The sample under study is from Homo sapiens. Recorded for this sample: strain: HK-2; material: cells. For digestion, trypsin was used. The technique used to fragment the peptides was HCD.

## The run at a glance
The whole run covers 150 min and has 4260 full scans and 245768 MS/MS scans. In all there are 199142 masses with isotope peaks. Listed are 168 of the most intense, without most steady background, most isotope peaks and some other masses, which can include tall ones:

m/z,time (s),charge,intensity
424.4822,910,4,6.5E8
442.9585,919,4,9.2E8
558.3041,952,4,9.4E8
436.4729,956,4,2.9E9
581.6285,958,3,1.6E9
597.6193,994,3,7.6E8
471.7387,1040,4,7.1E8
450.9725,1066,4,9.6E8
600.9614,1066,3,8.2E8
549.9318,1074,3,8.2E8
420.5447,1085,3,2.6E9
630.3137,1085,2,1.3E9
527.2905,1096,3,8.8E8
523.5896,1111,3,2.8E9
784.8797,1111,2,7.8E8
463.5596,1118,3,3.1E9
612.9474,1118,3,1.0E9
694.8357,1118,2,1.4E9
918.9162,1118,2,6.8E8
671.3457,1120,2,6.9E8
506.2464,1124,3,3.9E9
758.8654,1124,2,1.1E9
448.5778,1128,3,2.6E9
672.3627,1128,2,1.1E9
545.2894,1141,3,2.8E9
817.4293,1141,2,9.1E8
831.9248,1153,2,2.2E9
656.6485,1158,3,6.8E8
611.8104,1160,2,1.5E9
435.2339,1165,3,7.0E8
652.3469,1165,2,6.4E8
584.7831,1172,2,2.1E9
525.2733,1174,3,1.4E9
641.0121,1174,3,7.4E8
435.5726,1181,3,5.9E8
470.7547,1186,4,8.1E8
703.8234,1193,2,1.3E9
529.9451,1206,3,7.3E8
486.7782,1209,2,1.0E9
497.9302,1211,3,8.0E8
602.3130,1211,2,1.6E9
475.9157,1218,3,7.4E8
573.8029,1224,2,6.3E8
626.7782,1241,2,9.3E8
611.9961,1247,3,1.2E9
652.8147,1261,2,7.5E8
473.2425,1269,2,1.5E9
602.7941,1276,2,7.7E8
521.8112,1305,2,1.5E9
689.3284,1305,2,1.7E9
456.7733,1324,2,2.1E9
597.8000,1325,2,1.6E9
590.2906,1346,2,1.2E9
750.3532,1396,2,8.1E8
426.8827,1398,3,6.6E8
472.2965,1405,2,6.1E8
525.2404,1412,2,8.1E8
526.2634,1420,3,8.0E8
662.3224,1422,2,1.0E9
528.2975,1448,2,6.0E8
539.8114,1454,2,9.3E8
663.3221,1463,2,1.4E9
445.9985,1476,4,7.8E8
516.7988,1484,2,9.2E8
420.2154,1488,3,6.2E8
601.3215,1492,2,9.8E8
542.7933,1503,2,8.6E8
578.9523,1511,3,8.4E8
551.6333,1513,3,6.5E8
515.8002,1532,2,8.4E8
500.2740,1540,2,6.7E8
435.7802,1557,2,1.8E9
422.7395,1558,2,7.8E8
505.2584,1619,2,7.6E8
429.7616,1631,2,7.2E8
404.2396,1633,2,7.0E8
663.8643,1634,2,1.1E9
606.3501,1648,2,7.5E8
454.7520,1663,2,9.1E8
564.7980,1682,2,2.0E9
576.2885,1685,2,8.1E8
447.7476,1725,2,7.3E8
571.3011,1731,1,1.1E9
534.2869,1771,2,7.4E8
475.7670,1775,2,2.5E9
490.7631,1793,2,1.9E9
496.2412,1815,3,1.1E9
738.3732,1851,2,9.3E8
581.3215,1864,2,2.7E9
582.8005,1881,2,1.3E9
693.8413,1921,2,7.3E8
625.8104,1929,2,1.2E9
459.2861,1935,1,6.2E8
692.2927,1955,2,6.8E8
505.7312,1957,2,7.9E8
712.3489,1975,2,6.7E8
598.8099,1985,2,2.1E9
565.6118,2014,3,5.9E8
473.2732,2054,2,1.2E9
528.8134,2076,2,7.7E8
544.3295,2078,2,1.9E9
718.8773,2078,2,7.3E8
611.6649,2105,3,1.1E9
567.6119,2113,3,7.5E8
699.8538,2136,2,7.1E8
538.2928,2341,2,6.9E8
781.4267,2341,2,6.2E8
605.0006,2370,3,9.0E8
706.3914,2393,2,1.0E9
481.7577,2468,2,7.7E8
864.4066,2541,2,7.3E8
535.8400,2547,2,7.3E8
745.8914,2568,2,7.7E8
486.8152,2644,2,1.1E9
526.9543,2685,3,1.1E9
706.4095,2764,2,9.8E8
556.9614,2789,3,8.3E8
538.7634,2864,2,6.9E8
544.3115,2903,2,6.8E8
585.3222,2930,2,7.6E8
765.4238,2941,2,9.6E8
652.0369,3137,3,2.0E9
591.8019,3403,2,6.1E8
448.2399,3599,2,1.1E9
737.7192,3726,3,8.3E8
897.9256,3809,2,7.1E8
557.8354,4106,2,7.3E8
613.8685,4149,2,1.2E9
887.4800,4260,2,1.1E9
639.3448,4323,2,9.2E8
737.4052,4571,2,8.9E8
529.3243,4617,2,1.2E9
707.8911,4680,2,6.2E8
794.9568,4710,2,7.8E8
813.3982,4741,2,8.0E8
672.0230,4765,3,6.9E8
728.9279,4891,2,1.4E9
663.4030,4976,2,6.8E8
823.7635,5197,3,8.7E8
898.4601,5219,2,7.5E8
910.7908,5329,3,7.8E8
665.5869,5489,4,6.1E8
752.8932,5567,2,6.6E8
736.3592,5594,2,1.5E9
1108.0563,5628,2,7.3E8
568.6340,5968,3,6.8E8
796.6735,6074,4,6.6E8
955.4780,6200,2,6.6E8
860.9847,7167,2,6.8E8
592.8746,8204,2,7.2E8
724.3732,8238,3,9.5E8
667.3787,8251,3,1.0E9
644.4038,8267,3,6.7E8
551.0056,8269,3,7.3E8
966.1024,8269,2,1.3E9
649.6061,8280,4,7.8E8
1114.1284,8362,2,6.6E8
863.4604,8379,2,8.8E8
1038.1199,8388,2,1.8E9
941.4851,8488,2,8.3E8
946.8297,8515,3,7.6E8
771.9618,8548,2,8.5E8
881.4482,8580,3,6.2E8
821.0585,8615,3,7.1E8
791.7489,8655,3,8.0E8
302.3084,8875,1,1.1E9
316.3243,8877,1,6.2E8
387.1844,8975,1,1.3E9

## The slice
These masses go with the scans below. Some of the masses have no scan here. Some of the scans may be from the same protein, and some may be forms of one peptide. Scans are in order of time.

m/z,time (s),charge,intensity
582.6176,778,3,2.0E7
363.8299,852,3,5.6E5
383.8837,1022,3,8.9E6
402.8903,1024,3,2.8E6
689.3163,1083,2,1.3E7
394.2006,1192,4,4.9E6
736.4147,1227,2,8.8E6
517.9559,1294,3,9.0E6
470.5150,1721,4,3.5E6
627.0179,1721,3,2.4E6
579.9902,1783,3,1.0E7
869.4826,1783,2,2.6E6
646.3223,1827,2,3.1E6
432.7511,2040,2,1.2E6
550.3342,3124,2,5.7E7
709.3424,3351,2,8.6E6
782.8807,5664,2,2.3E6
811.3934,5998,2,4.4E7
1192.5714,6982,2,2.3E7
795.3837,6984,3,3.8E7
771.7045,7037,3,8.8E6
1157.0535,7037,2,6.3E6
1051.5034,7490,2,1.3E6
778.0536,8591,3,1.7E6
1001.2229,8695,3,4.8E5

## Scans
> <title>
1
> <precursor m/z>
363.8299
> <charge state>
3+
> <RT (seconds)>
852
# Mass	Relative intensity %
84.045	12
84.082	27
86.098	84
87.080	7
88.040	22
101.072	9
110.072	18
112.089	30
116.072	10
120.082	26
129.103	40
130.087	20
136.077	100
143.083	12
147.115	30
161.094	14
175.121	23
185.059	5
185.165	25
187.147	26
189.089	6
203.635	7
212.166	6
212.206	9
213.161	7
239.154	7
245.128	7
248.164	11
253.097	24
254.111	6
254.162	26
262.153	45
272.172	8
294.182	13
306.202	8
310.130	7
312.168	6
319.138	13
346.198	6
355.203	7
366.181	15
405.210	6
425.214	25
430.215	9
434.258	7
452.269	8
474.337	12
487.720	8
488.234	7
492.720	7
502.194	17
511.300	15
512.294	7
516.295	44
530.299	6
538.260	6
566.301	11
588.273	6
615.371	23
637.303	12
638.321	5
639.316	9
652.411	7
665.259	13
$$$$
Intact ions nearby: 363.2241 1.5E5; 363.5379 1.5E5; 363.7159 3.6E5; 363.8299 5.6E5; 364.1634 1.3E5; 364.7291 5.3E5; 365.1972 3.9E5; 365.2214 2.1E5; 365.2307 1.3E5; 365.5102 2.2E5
Candidates, best first:
#1 DDRDYYSR, 99%
From: Transformer-2 protein homolog beta (TRA2B, P62995)
Peak identities: 136.077: immonium Y, 262.153: y2, 112.089: immonium R-17, 425.214: y3, 175.121: y1, 88.040: a1, 502.194: b4, 665.259: b5, 487.720: y7^2+, 245.128: y2-17

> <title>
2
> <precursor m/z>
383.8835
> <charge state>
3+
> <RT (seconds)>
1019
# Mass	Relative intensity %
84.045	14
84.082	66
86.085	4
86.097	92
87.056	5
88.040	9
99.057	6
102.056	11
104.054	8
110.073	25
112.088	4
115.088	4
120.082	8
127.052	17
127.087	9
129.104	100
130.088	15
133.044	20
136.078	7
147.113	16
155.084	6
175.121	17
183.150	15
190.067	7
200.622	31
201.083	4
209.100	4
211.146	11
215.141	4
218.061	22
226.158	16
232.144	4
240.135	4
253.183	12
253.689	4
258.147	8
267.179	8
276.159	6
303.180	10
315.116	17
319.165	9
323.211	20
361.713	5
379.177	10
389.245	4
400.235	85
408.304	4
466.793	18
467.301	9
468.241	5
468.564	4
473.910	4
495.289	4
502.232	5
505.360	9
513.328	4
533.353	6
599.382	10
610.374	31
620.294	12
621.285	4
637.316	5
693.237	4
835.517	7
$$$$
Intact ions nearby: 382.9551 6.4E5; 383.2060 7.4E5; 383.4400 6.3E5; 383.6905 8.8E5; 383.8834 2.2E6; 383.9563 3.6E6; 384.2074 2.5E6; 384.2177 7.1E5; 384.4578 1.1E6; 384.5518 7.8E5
Candidates, best first:
#1 C[Carbamidomethyl]GPPKPLPAGR, 99%
From: Glypican-4 (GPC4, O75487)
Peak identities: 86.097: immonium L/I, 400.235: y4, 84.082: immonium K-17, 610.374: y6, 200.622: y4^2+, 218.061: b2, 323.211: PPK internal, 133.044: a1, 466.793: y9^2+, 315.116: b3, 175.121: y1, 226.158: PK internal, 183.150: PL-28 internal, 620.294: b6-17, 211.146: PL internal, 303.180: y3, 127.087: GP-28 internal, 319.165: b6^2+, 190.067: a2, 835.517: y8, 155.084: GP internal, 533.353: PPKPL internal, 637.316: b6, 112.088: immonium R-17, 232.144: y2, 513.328: y5

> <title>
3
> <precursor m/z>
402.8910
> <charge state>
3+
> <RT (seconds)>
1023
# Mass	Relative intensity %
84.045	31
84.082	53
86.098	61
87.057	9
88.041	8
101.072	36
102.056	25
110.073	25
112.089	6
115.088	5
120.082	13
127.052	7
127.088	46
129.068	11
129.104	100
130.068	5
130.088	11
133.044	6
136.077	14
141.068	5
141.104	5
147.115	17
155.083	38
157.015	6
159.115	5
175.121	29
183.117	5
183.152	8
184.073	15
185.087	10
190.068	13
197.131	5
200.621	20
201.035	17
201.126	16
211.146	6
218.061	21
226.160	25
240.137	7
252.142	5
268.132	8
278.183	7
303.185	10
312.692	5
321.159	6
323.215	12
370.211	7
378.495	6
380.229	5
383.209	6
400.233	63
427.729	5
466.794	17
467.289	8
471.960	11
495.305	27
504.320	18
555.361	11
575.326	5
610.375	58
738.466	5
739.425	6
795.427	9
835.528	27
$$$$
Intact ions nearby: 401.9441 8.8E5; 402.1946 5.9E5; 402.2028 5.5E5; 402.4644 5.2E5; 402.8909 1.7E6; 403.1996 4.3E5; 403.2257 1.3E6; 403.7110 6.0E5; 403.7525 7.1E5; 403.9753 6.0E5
Relative to scan 2, the neutral mass is about 57.02 Da heavier. The two peak together, so the shorter may have broken off the longer in the ion source. The peaks in common include scan 2's y1, y3, y4, y4^2+, y6, y8 and y9^2+.
Candidates, best first:
#1 GC[Carbamidomethyl]GPPKPLPAGR, 99%
From: Glypican-4 (GPC4, O75487)
Peak identities: 400.233: y4, 86.098: immonium L/I, 610.375: y6, 84.082: immonium K-17, 175.121: y1, 495.305: y10^2+, 835.528: y8, 218.061: b2, 200.621: y4^2+, 466.794: y9^2+, 190.068: a2, 303.185: y3, 133.044: immonium C(cam), 383.209: y4-17, 112.089: immonium R-17, 738.466: y7, 575.326: y11^2+

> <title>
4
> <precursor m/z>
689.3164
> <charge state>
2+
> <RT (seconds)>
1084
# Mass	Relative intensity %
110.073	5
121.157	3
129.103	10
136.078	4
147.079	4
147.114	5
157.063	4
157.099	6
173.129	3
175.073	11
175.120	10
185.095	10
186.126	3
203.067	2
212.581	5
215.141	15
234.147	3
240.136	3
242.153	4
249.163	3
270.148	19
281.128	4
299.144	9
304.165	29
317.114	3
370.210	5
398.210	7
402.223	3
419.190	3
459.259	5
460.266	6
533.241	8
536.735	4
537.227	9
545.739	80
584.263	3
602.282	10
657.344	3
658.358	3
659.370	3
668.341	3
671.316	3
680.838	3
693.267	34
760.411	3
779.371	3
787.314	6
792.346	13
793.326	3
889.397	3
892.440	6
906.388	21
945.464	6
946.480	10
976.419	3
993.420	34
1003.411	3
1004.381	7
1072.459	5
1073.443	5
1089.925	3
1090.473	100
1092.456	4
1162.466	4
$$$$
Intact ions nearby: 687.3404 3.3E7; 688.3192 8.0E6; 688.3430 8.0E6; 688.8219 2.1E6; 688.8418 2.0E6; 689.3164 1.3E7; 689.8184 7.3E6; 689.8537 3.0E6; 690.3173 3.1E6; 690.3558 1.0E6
Candidates, best first:
#1 SSLPSNVC[Carbamidomethyl]NDER, 99%
From: Glypican-4 (GPC4, O75487)
Peak identities: 1090.473: y9, 545.739: y9^2+, 693.267: y5, 993.420: y8, 304.165: y2, 906.388: y7, 270.148: b3-18, 792.346: y6, 175.073: b2, 185.095: PS internal, 175.120: y1, 602.282: y10^2+, 537.227: y9-17^2+, 533.241: y4, 398.210: PSNV internal, 157.099: PS-28 internal, 1073.443: y9-17, 1072.459: y9-18, 147.079: a2, 157.063: b2-18, 536.735: y9-18^2+, 668.341: b7-17, 419.190: y3

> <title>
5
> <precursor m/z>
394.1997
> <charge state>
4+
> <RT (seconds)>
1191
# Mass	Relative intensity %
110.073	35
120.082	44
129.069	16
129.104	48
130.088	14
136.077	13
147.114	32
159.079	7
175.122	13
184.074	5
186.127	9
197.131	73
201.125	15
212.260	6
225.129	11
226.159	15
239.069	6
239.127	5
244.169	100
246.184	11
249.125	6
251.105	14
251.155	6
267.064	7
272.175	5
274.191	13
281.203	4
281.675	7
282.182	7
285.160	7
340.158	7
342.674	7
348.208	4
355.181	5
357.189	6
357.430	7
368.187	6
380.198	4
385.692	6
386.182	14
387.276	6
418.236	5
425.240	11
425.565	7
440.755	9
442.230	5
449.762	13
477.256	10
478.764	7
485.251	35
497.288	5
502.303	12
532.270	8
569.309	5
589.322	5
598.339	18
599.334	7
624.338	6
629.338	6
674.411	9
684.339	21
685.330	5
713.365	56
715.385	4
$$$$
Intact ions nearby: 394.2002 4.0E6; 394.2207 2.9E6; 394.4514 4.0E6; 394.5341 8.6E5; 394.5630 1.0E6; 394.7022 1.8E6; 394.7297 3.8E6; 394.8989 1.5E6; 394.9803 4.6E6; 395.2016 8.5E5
Candidates, best first:
#1 NDAPLHEIN[Deamidated]GDHLK, 30%
#2 anything else, 70%
From: Glypican-4 (GPC4, O75487), if the peptide is right
Peak identities: 129.104: y1-18, 110.073: immonium H, 147.114: y1, 684.339: y6, 130.088: y1-17, 532.270: y9^2+, 342.674: y6^2+, 285.160: y5^2+, 569.309: y5, 355.181: y9^3+

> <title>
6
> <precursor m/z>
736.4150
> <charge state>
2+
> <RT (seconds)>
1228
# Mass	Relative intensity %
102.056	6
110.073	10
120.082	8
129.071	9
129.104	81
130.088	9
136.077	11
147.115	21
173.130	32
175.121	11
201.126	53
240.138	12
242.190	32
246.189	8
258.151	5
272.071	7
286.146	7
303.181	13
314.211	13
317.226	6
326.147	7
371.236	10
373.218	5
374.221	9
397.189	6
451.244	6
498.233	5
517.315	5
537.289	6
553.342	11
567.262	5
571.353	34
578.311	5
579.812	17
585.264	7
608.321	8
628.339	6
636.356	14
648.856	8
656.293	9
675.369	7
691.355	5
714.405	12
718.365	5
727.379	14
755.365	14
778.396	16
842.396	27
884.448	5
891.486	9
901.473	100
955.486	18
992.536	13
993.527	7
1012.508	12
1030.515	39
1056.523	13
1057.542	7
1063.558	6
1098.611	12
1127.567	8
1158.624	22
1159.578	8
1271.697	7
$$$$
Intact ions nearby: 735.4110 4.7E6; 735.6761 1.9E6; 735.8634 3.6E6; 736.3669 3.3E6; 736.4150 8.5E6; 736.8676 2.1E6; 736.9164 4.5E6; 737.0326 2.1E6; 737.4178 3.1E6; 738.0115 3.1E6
Candidates, best first:
#1 SIIKEPESAAEAVK, 90%
From: ATP-dependent clpX-like chaperone, mitochondrial (CLPX, O76031)
Peak identities: 901.473: y9, 129.104: y1-18, 201.126: b2, 1030.515: y10, 571.353: b5, 173.130: a2, 242.190: IK internal, 1158.624: y11, 147.115: y1, 579.812: y11^2+, 636.356: y12^2+, 314.211: b3, 1012.508: y10-18, 553.342: b5-18, 371.236: IKE internal, 130.088: y1-17, 246.189: y2, 675.369: y7, 1271.697: y12, 451.244: y9^2+, 317.226: y3, 102.056: immonium E, 578.311: b11^2+, 884.448: y9-17

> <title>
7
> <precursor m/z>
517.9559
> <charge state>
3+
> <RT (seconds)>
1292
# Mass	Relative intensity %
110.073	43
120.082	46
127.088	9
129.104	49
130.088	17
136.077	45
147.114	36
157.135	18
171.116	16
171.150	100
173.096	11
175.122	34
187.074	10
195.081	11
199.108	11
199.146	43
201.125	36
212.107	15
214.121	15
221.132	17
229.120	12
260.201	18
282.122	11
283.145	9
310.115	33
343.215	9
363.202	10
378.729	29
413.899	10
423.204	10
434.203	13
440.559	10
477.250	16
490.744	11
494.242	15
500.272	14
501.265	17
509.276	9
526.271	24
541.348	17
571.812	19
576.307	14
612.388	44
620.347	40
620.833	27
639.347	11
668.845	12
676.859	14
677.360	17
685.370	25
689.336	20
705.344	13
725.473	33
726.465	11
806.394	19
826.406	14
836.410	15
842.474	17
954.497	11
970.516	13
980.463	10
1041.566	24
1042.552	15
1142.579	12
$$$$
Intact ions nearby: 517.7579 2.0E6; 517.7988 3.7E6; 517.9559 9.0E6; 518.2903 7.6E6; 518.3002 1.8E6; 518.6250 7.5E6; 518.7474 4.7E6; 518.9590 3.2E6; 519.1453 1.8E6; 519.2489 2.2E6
Candidates, best first:
#1 VVNPTAQC[Carbamidomethyl]THALLK, 90%
From: Glypican-4 (GPC4, O75487)
Peak identities: 171.150: a2, 129.104: y1-18, 199.146: b2, 110.073: immonium H, 620.347: y11^2+, 147.114: y1, 1041.566: y9, 571.812: y10^2+, 260.201: y2, 677.360: y12^2+, 842.474: y7, 130.088: y1-17, 477.250: y8-17^2+, 970.516: y8, 668.845: y12-17^2+

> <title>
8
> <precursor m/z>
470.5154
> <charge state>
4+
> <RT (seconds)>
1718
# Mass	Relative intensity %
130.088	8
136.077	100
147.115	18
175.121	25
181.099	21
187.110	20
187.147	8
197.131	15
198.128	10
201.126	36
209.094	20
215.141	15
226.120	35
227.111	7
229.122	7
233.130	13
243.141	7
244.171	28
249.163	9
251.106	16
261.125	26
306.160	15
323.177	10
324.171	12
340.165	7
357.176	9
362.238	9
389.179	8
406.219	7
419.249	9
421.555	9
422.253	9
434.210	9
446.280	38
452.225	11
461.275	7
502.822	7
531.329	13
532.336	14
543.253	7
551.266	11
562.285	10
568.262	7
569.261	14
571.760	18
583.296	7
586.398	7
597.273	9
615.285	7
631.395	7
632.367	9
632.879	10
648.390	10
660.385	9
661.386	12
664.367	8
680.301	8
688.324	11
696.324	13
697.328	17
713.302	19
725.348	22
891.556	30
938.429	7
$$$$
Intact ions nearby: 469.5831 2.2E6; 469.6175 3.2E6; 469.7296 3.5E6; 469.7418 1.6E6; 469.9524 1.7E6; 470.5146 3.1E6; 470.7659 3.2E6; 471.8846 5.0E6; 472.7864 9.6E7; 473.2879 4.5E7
Candidates, best first:
#1 EPPQYPYIPAHITKPK, 90%
From: Cleavage and polyadenylation specificity factor subunit 5 (NUDT21, O43809)
Peak identities: 136.077: immonium Y, 446.280: y8^2+, 891.556: y8, 244.171: y2, 209.094: b2-18, 147.115: y1, 306.160: PAH internal, 452.225: b4, 632.879: y11^2+, 648.390: PAHITK internal, 323.177: PPQ internal, 362.238: y6^2+, 434.210: b4-18, 597.273: b5-18, 422.253: y11^3+, 130.088: y1-17, 586.398: y5, 583.296: PPQYP internal, 502.822: y9^2+, 615.285: b5

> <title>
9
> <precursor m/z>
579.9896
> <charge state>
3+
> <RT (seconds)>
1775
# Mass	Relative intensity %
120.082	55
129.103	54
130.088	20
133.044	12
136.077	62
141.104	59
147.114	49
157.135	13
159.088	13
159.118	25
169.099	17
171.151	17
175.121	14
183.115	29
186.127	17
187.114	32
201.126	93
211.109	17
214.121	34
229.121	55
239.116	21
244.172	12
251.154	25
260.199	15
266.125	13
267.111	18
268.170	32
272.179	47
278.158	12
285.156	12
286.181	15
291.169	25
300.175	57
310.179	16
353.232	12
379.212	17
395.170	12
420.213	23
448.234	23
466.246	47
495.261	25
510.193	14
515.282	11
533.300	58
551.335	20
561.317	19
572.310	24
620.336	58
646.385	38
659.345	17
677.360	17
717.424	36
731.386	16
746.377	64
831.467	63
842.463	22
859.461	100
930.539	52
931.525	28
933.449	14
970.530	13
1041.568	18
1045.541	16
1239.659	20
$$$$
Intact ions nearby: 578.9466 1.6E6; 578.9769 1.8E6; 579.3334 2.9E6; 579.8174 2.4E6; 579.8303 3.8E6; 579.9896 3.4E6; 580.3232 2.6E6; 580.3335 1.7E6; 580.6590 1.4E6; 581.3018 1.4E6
Relative to scan 7, this peptide measures about 186.10 Da heavier. The peaks in common include scan 7's y1, y2, y7, y8, y9, y11^2+ and y12^2+.
Candidates, best first:
#1 VSVVNPTAQC[Carbamidomethyl]THALLK, 99%
From: Glypican-4 (GPC4, O75487)
Peak identities: 620.336: y11^2+, 129.103: y1-18, 147.114: y1, 268.170: b3-18, 842.463: y7, 1239.659: y11, 130.088: y1-17, 1041.568: y9, 677.360: y12^2+, 169.099: b2-18, 286.181: b3, 260.199: y2, 970.530: y8, 133.044: immonium C(cam)

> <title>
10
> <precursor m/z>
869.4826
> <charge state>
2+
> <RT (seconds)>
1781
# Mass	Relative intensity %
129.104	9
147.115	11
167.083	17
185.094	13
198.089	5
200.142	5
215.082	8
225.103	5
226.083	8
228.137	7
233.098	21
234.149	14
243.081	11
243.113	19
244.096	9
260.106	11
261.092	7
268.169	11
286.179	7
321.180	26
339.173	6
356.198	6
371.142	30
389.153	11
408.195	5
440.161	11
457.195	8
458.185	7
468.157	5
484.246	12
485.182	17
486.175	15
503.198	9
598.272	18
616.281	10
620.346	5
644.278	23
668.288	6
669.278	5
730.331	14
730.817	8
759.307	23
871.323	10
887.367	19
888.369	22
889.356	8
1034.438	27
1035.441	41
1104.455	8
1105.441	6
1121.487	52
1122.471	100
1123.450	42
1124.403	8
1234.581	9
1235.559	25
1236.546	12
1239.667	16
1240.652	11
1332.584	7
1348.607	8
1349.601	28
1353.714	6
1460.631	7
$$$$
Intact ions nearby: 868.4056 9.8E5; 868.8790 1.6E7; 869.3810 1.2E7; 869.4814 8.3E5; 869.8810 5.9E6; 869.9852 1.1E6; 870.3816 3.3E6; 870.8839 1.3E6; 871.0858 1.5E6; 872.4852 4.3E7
Same neutral mass as scan 9, at another charge and at about the same time. Shared peaks include scan 9's b3, y1 and y11.
Candidates, best first:
#1 VSVVNPTAQC[Carbamidomethyl]THALLK, 90%
From: Glypican-4 (GPC4, O75487)
Peak identities: 1239.667: y11, 268.169: b3-18, 147.115: y1, 129.104: y1-18, 1348.607: b13-17, 286.179: b3, 1353.714: y12

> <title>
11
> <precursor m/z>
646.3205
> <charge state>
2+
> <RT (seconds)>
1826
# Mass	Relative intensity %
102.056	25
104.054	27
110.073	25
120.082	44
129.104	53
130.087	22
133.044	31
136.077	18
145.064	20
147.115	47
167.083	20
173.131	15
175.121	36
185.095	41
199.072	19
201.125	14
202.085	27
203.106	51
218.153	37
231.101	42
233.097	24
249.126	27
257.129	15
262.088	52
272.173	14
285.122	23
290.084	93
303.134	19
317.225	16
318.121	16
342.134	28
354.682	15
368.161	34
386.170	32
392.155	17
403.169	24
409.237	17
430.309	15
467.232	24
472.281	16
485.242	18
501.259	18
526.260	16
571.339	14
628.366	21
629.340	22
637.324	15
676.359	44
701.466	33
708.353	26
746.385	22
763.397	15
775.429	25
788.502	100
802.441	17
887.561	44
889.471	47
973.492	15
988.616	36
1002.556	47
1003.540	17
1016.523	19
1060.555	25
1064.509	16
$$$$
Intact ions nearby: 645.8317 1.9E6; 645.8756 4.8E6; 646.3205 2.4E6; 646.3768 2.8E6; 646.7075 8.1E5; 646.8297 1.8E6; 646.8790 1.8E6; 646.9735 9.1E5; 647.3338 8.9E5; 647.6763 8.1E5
Candidates, best first:
#1 C[Carbamidomethyl]ELNVTEDALK, 98%
From: ATP-dependent clpX-like chaperone, mitochondrial (CLPX, O76031)
Peak identities: 290.084: b2, 129.104: y1-18, 262.088: a2, 1002.556: y9, 147.115: y1, 889.471: y8, 676.359: y6, 133.044: a1, 102.056: immonium E, 775.429: y7, 403.169: b3, 130.087: y1-17

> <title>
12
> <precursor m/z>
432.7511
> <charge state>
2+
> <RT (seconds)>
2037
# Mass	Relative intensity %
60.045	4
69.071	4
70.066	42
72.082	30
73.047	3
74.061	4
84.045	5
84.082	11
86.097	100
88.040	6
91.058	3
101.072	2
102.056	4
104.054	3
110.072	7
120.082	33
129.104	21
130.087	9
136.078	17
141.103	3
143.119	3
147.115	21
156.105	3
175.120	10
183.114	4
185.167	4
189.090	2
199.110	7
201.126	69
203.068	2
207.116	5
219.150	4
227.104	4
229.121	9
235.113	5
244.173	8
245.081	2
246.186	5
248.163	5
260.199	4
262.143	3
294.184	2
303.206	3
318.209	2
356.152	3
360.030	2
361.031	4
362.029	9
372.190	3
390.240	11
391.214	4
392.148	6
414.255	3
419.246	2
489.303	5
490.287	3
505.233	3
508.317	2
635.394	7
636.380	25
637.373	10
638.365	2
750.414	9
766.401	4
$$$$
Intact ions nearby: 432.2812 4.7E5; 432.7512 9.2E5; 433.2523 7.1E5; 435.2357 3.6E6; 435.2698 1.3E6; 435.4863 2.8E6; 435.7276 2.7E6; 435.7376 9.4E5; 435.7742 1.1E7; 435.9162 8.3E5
Candidates, best first:
#1 DIFVSGVK, 99%
From: S-adenosyl-L-methionine-dependent tRNA 4-demethylwyosine synthase TYW1 (TYW1, Q9NV66)
Peak identities: 86.097: immonium L/I, 201.126: a2, 120.082: immonium F, 72.082: immonium V, 636.380: y6, 147.115: y1, 129.104: y1-18, 84.082: immonium K-17, 390.240: y4, 229.121: b2, 130.087: y1-17, 88.040: a1, 246.186: y2, 60.045: immonium S, 303.206: y3

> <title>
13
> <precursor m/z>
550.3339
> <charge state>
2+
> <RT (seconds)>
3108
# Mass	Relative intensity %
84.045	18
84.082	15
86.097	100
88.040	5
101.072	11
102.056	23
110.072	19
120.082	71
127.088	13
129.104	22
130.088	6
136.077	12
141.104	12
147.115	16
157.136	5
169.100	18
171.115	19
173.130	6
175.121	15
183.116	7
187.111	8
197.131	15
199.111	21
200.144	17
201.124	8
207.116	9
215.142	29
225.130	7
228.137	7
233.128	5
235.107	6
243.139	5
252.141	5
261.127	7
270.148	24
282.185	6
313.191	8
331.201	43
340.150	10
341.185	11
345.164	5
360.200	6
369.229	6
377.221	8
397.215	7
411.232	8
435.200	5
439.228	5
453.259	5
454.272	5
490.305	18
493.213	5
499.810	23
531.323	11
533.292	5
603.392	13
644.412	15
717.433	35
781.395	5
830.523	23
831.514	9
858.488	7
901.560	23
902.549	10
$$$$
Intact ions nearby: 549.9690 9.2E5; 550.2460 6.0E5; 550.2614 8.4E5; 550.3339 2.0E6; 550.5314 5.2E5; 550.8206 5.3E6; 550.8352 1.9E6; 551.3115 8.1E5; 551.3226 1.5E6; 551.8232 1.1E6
Candidates, best first:
#1 TPALREALTK, 99%
From: S-adenosyl-L-methionine-dependent tRNA 4-demethylwyosine synthase TYW1 (TYW1, Q9NV66) (or a close relative)
Peak identities: 86.097: immonium L/I, 717.433: y6, 270.148: b3, 499.810: y9^2+, 901.560: y8, 830.523: y7, 102.056: immonium E, 129.104: y1-18, 199.111: b2, 171.115: a2, 84.045: immonium E-18, 147.115: y1, 84.082: immonium K-17, 282.185: PAL internal, 130.088: y1-17, 252.141: b3-18

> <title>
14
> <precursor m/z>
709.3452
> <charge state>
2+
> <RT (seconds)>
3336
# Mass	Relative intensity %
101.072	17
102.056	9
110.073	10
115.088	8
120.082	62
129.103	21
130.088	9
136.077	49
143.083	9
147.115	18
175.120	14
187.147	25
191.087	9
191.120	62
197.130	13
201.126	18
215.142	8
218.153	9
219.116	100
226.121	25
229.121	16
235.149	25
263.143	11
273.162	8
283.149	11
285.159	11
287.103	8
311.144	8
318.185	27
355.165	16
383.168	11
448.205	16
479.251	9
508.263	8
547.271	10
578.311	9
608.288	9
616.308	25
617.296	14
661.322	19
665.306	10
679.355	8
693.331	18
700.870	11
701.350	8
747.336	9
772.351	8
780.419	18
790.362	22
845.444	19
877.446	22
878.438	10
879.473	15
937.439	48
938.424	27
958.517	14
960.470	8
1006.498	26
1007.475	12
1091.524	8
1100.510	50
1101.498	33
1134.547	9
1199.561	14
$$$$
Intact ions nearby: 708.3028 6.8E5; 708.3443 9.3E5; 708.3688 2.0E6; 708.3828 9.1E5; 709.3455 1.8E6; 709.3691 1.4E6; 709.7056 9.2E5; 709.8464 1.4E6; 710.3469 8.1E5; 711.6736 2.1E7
Candidates, best first:
#1 AFVYFENVDDAK, 99%
From: Transformer-2 protein homolog beta (TRA2B, P62995)
Peak identities: 219.116: b2, 120.082: immonium F, 191.120: a2, 1100.510: y9, 136.077: immonium Y, 937.439: y8, 318.185: b3, 235.149: VY-28 internal, 790.362: y7, 129.103: y1-18, 661.322: y6, 201.126: y2-17, 147.115: y1, 448.205: y4, 1199.561: y10, 283.149: YF-28 internal, 263.143: VY internal, 665.306: y11-17^2+, 547.271: y5, 218.153: y2, 130.088: y1-17, 102.056: immonium E, 311.144: YF internal, 772.351: y7-18

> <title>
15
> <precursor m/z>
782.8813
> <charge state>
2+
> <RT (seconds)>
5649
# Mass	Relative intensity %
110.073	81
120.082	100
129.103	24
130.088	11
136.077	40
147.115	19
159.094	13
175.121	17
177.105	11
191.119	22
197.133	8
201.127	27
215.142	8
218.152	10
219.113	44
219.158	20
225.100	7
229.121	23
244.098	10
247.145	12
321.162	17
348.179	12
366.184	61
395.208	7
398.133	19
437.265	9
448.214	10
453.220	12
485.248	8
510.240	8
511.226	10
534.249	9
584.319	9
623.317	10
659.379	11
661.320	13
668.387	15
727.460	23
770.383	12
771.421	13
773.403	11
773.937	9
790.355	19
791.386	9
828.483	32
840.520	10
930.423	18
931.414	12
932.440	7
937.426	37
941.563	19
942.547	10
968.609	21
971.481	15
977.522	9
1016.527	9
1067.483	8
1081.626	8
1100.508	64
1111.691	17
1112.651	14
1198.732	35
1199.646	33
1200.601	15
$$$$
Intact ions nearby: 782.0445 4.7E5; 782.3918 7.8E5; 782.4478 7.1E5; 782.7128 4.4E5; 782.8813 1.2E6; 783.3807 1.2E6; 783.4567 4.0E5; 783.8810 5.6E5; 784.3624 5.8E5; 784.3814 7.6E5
Against scan 14, the neutral mass is about 147.07 Da heavier. The peaks in common include that scan's y1, y2, y4, y6, y7, y8 and y9. Moved by the same mass: that scan's b2 to 366.184 (b3 here).
Candidates, best first:
#1 FAFVYFENVDDAK, 99%
From: Transformer-2 protein homolog beta (TRA2B, P62995)
Peak identities: 120.082: immonium F, 1100.508: y9, 366.184: b3, 219.113: b2, 136.077: immonium Y, 937.426: y8, 201.127: y2-17, 129.103: y1-18, 191.119: a2, 147.115: y1, 790.355: y7, 661.320: y6, 348.179: b3-18, 130.088: y1-17, 448.214: y4, 218.152: y2

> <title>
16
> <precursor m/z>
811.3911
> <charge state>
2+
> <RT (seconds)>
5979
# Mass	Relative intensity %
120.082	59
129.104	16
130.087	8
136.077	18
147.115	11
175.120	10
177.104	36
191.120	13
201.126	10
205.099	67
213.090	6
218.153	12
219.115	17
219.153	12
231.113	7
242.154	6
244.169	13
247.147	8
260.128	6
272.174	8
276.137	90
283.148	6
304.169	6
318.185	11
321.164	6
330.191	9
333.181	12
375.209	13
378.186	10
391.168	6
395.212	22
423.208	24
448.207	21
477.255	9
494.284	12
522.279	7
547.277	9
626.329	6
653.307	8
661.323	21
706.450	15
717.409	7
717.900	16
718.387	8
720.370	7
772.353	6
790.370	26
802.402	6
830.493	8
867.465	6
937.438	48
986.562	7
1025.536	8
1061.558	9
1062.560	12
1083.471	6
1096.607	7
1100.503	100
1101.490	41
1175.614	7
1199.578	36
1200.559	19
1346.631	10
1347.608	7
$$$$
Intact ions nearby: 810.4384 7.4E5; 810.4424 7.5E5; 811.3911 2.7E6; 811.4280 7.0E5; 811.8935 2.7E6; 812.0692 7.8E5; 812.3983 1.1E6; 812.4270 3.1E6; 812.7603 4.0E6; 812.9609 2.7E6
Relative to scan 15, this peptide measures about 57.02 Da heavier. Shared peaks include that scan's y1, y2, y4, y6, y7, y8 and y9. Moved by the same mass: scan 15's b2 to 276.137 (b3 here), b3 to 423.208 (b4 here).
Candidates, best first:
#1 GFAFVYFENVDDAK, 99%
From: Transformer-2 protein homolog beta (TRA2B, P62995)
Peak identities: 1100.503: y9, 276.137: b3, 205.099: b2, 120.082: immonium F, 937.438: y8, 1199.578: y10, 177.104: a2, 790.370: y7, 423.208: b4, 395.212: a4, 661.323: y6, 448.207: y4, 136.077: immonium Y, 219.115: FA internal, 129.104: y1-18, 191.120: FA-28 internal, 218.153: y2, 494.284: a5, 219.153: FV-28 internal, 333.181: y3, 147.115: y1, 318.185: AFV internal, 1346.631: y11, 201.126: y2-17, 547.277: y5, 247.147: FV internal, 130.087: y1-17, 522.279: b5, 1083.471: y9-17, 391.168: FEN internal, 772.353: y7-18

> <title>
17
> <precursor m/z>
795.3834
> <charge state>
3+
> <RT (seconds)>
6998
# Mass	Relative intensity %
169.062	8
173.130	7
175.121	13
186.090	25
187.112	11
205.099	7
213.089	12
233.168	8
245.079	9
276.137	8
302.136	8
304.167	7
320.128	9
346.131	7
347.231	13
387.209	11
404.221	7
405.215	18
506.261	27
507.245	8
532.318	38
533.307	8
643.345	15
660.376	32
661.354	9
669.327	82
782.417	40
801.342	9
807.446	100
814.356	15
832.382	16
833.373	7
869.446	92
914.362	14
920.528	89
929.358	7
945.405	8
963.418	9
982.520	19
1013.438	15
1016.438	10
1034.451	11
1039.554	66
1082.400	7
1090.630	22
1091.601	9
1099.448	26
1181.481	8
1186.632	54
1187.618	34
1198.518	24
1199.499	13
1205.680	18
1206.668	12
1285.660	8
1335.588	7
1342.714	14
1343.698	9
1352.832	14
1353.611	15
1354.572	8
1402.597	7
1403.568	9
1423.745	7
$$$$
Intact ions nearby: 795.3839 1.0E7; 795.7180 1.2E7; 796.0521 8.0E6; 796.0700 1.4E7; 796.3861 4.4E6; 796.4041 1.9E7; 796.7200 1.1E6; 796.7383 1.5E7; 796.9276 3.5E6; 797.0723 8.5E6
Candidates, best first:
#1 ANPDPNC[Carbamidomethyl]C[Carbamidomethyl]LGVFGLSLYTTER, 99%
From: Transformer-2 protein homolog beta (TRA2B, P62995)
Peak identities: 869.446: y7, 669.327: y5, 1039.554: y9, 1186.632: y10, 782.417: y6, 506.261: y4, 1099.448: b10, 186.090: b2, 1198.518: b11, 982.520: y8, 405.215: y3, 643.345: y11^2+, 1342.714: y12, 175.121: y1, 213.089: PD internal, 387.209: y3-18, 1181.481: b11-17, 1285.660: y11, 169.062: b2-17, 1082.400: b10-17, 304.167: y2, 205.099: FG internal, 1402.597: b13
Probable co-eluting peptide: SVDETTQAMAFDGIIFQGQSLK [z=3] - 187.112: b2, 302.136: b3, 347.231: y3, 532.318: y5, 660.376: y6, 807.446: y7, 832.382: b8, 920.528: y8, 963.418: b9, 1034.451: b10, 1090.630: y10

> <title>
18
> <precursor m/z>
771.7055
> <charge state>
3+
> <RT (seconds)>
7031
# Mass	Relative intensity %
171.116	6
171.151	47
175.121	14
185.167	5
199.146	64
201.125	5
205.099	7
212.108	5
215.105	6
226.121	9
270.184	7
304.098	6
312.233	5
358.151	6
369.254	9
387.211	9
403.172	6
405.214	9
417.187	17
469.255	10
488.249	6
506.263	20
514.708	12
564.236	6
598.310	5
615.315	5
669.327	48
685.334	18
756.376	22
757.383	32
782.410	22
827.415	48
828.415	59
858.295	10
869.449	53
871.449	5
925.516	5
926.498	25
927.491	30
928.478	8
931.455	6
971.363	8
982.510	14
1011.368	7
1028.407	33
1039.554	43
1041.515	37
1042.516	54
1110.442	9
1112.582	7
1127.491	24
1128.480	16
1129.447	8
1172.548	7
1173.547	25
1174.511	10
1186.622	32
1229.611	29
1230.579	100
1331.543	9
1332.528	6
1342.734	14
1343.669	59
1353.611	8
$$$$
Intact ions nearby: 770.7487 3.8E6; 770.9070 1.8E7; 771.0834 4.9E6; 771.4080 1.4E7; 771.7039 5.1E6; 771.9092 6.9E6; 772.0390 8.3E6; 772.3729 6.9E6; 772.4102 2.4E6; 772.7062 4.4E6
Compared with scan 17, this peptide measures about 71.03 Da lighter. Recurring here: that scan's y3, y4, y5, y6, y7, y9, y10 and y12. Moved by the same mass: scan 17's b10 to 1028.407 (b9 here).
Candidates, best first:
#1 NPDPNC[Carbamidomethyl]C[Carbamidomethyl]LGVFGLSLYTTER, 99%
From: Transformer-2 protein homolog beta (TRA2B, P62995)
Peak identities: 869.449: y7, 669.327: y5, 1039.554: y9, 1028.407: b9, 1186.622: y10, 782.410: y6, 506.263: y4, 1342.734: y12, 175.121: y1, 858.295: b7, 405.214: y3, 1110.442: b10-17, 270.184: LGV internal, 1011.368: b9-17, 488.249: y4-18, 212.108: b2

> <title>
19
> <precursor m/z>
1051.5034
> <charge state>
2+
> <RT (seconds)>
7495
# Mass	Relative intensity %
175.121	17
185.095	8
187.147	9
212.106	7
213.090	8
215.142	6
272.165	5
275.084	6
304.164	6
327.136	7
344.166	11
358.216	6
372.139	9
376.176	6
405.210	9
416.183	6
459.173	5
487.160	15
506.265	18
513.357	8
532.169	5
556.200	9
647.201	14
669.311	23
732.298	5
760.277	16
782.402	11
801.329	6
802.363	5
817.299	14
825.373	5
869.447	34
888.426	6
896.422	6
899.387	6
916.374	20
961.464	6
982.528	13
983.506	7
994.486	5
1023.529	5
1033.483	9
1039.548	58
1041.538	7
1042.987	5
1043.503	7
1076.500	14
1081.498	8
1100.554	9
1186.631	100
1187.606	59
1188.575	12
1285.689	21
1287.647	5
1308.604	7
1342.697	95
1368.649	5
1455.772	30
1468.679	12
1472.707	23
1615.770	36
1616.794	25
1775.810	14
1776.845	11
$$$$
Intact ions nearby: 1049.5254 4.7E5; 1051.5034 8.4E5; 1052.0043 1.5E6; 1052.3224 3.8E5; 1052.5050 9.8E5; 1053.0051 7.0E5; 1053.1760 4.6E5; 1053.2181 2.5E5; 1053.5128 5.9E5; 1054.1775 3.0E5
Compared with scan 18, this peptide measures about 211.10 Da lighter. The peaks in common include that scan's y1, y3, y4, y6, y7, y9 and y10. Moved by the same mass: that scan's b7 to 647.201 (b5 here), b9 to 817.299 (b7 here).
Candidates, best first:
#1 DPNC[Carbamidomethyl]C[Carbamidomethyl]LGVFGLSLYTTER, 99%
From: Transformer-2 protein homolog beta (TRA2B, P62995)
Peak identities: 1186.631: y10, 1342.697: y12, 1039.548: y9, 869.447: y7, 1455.772: y13, 669.311: y5, 1285.689: y11, 916.374: b8, 506.265: y4, 175.121: y1, 760.277: b6, 487.160: b4, 817.299: b7, 647.201: b5, 982.528: y8, 782.402: y6, 372.139: PNC[Carbamidomethyl] internal, 405.210: y3, 185.095: a2, 213.090: b2, 327.136: b3, 212.106: PN internal, 304.164: y2, 888.426: y15^2+, 275.084: NC[Carbamidomethyl] internal, 532.169: PNC[Carbamidomethyl]C[Carbamidomethyl] internal, 1042.987: p-17^2+

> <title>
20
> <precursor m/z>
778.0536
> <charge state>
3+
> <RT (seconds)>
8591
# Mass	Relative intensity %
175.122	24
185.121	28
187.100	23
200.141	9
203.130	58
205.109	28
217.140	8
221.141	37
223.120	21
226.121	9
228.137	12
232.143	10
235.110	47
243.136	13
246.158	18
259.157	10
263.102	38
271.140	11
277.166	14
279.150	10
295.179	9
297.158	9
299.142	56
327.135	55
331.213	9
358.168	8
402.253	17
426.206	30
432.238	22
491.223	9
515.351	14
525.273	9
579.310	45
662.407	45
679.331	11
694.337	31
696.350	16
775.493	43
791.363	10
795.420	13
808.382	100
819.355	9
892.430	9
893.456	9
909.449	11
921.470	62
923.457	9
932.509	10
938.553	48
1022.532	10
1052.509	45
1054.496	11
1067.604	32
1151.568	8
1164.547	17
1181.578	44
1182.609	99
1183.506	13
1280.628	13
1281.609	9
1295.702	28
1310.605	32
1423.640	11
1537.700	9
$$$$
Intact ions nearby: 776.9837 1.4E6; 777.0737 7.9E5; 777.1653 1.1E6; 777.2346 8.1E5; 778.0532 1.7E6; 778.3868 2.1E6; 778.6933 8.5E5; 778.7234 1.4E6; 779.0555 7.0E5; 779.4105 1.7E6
Candidates, best first:
#1 YYVVGNVNLEEMLNDFWAR, 99%
From: Glypican-4 (GPC4, O75487)
Peak identities: 808.382: y6, 921.470: y7, 299.142: a2, 327.135: b2, 1052.509: y8, 579.310: y4, 1310.605: y10, 694.337: y5, 426.206: b3, 175.122: y1, 432.238: y3, 246.158: y2, 1164.547: y9-17, 696.350: b6, 795.420: b7, 1280.628: b11, 271.140: VGN internal, 909.449: b8, 1022.532: b9, 791.363: y6-17, 1537.700: y12, 525.273: b4, 892.430: b8-17, 1151.568: b10

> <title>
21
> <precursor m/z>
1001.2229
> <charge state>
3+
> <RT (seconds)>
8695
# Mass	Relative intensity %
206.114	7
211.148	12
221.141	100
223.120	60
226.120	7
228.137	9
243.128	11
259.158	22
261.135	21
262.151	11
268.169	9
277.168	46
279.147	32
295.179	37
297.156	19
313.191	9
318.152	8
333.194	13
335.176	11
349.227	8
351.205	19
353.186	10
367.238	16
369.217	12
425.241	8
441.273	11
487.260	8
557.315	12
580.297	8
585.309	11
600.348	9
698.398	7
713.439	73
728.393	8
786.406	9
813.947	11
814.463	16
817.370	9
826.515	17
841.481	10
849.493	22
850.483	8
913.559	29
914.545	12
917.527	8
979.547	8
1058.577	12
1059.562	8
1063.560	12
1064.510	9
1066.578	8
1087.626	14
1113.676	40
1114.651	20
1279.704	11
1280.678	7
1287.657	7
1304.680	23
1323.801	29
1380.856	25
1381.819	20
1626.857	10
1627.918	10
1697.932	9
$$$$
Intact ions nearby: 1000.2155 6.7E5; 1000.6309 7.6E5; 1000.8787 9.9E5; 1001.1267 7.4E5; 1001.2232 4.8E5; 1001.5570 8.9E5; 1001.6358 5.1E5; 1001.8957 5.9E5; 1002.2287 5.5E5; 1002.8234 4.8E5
Candidates, best first:
#1 VAAPLFELYDNAPGYGPIISSLPQLLSR, 90%
From: Cleavage and polyadenylation specificity factor subunit 5 (NUDT21, O43809)
Peak identities: 713.439: y6, 1113.676: y10, 1323.801: y12, 913.559: y8, 849.493: y16^2+, 826.515: y7, 262.151: y2, 841.481: b8, 1697.932: y16, 728.393: b7, 487.260: PLFE internal, 226.120: APG internal

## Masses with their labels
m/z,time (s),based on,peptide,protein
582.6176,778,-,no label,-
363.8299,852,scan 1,DDRDYYSR,TRA2B
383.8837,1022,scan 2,C[Carbamidomethyl]GPPKPLPAGR,GPC4
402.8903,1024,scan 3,GC[Carbamidomethyl]GPPKPLPAGR,GPC4
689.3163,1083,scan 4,SSLPSNVC[Carbamidomethyl]NDER,GPC4
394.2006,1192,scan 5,NDAPLHEIN[Deamidated]GDHLK (only a guess),"GPC4, if the peptide is right"
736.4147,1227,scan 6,SIIKEPESAAEAVK,CLPX
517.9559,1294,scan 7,VVNPTAQC[Carbamidomethyl]THALLK,GPC4
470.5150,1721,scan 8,EPPQYPYIPAHITKPK,NUDT21
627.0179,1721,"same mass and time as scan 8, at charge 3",EPPQYPYIPAHITKPK,NUDT21
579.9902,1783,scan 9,VSVVNPTAQC[Carbamidomethyl]THALLK,GPC4
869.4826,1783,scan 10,VSVVNPTAQC[Carbamidomethyl]THALLK,GPC4
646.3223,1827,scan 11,C[Carbamidomethyl]ELNVTEDALK,CLPX
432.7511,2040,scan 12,DIFVSGVK,TYW1
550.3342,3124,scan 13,TPALREALTK,TYW1 (or a close relative)
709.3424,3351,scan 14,AFVYFENVDDAK,TRA2B
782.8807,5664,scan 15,FAFVYFENVDDAK,TRA2B
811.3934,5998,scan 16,GFAFVYFENVDDAK,TRA2B
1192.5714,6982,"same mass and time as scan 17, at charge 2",ANPDPNC[Carbamidomethyl]C[Carbamidomethyl]LGVFGLSLYTTER,TRA2B
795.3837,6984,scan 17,ANPDPNC[Carbamidomethyl]C[Carbamidomethyl]LGVFGLSLYTTER,TRA2B
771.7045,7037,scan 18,NPDPNC[Carbamidomethyl]C[Carbamidomethyl]LGVFGLSLYTTER,TRA2B
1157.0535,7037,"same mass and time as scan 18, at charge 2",NPDPNC[Carbamidomethyl]C[Carbamidomethyl]LGVFGLSLYTTER,TRA2B
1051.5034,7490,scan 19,DPNC[Carbamidomethyl]C[Carbamidomethyl]LGVFGLSLYTTER,TRA2B
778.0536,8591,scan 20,YYVVGNVNLEEMLNDFWAR,GPC4
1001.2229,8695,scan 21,VAAPLFELYDNAPGYGPIISSLPQLLSR,NUDT21

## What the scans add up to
- Scans 1, 14, 15, 16, 17, 18 and 19: 7 peptides of Transformer-2 protein homolog beta (TRA2B, P62995). These scans cover residues 112-132, 160-173 and 231-238 of its 288 residues.
- Scans 2, 3, 4, 7, 9, 10 and 20: 6 peptides of Glypican-4 (GPC4, O75487). These scans cover residues 149-167, 235-250, 340-351 and 401-412 of its 556 residues. Scan 5 may belong here too.
- Scans 6 and 11: 2 peptides of ATP-dependent clpX-like chaperone, mitochondrial (CLPX, O76031). These scans cover residues 145-158 and 538-548 of its 633 residues.
- Scans 8 and 21: 2 peptides of Cleavage and polyadenylation specificity factor subunit 5 (NUDT21, O43809). These scans cover residues 154-169 and 194-221 of its 227 residues.
- Scans 12 and 13: 2 peptides of S-adenosyl-L-methionine-dependent tRNA 4-demethylwyosine synthase TYW1 (TYW1, Q9NV66). These scans cover residues 73-80 and 357-366 of its 732 residues. 1 of the peptides could also come from a close relative.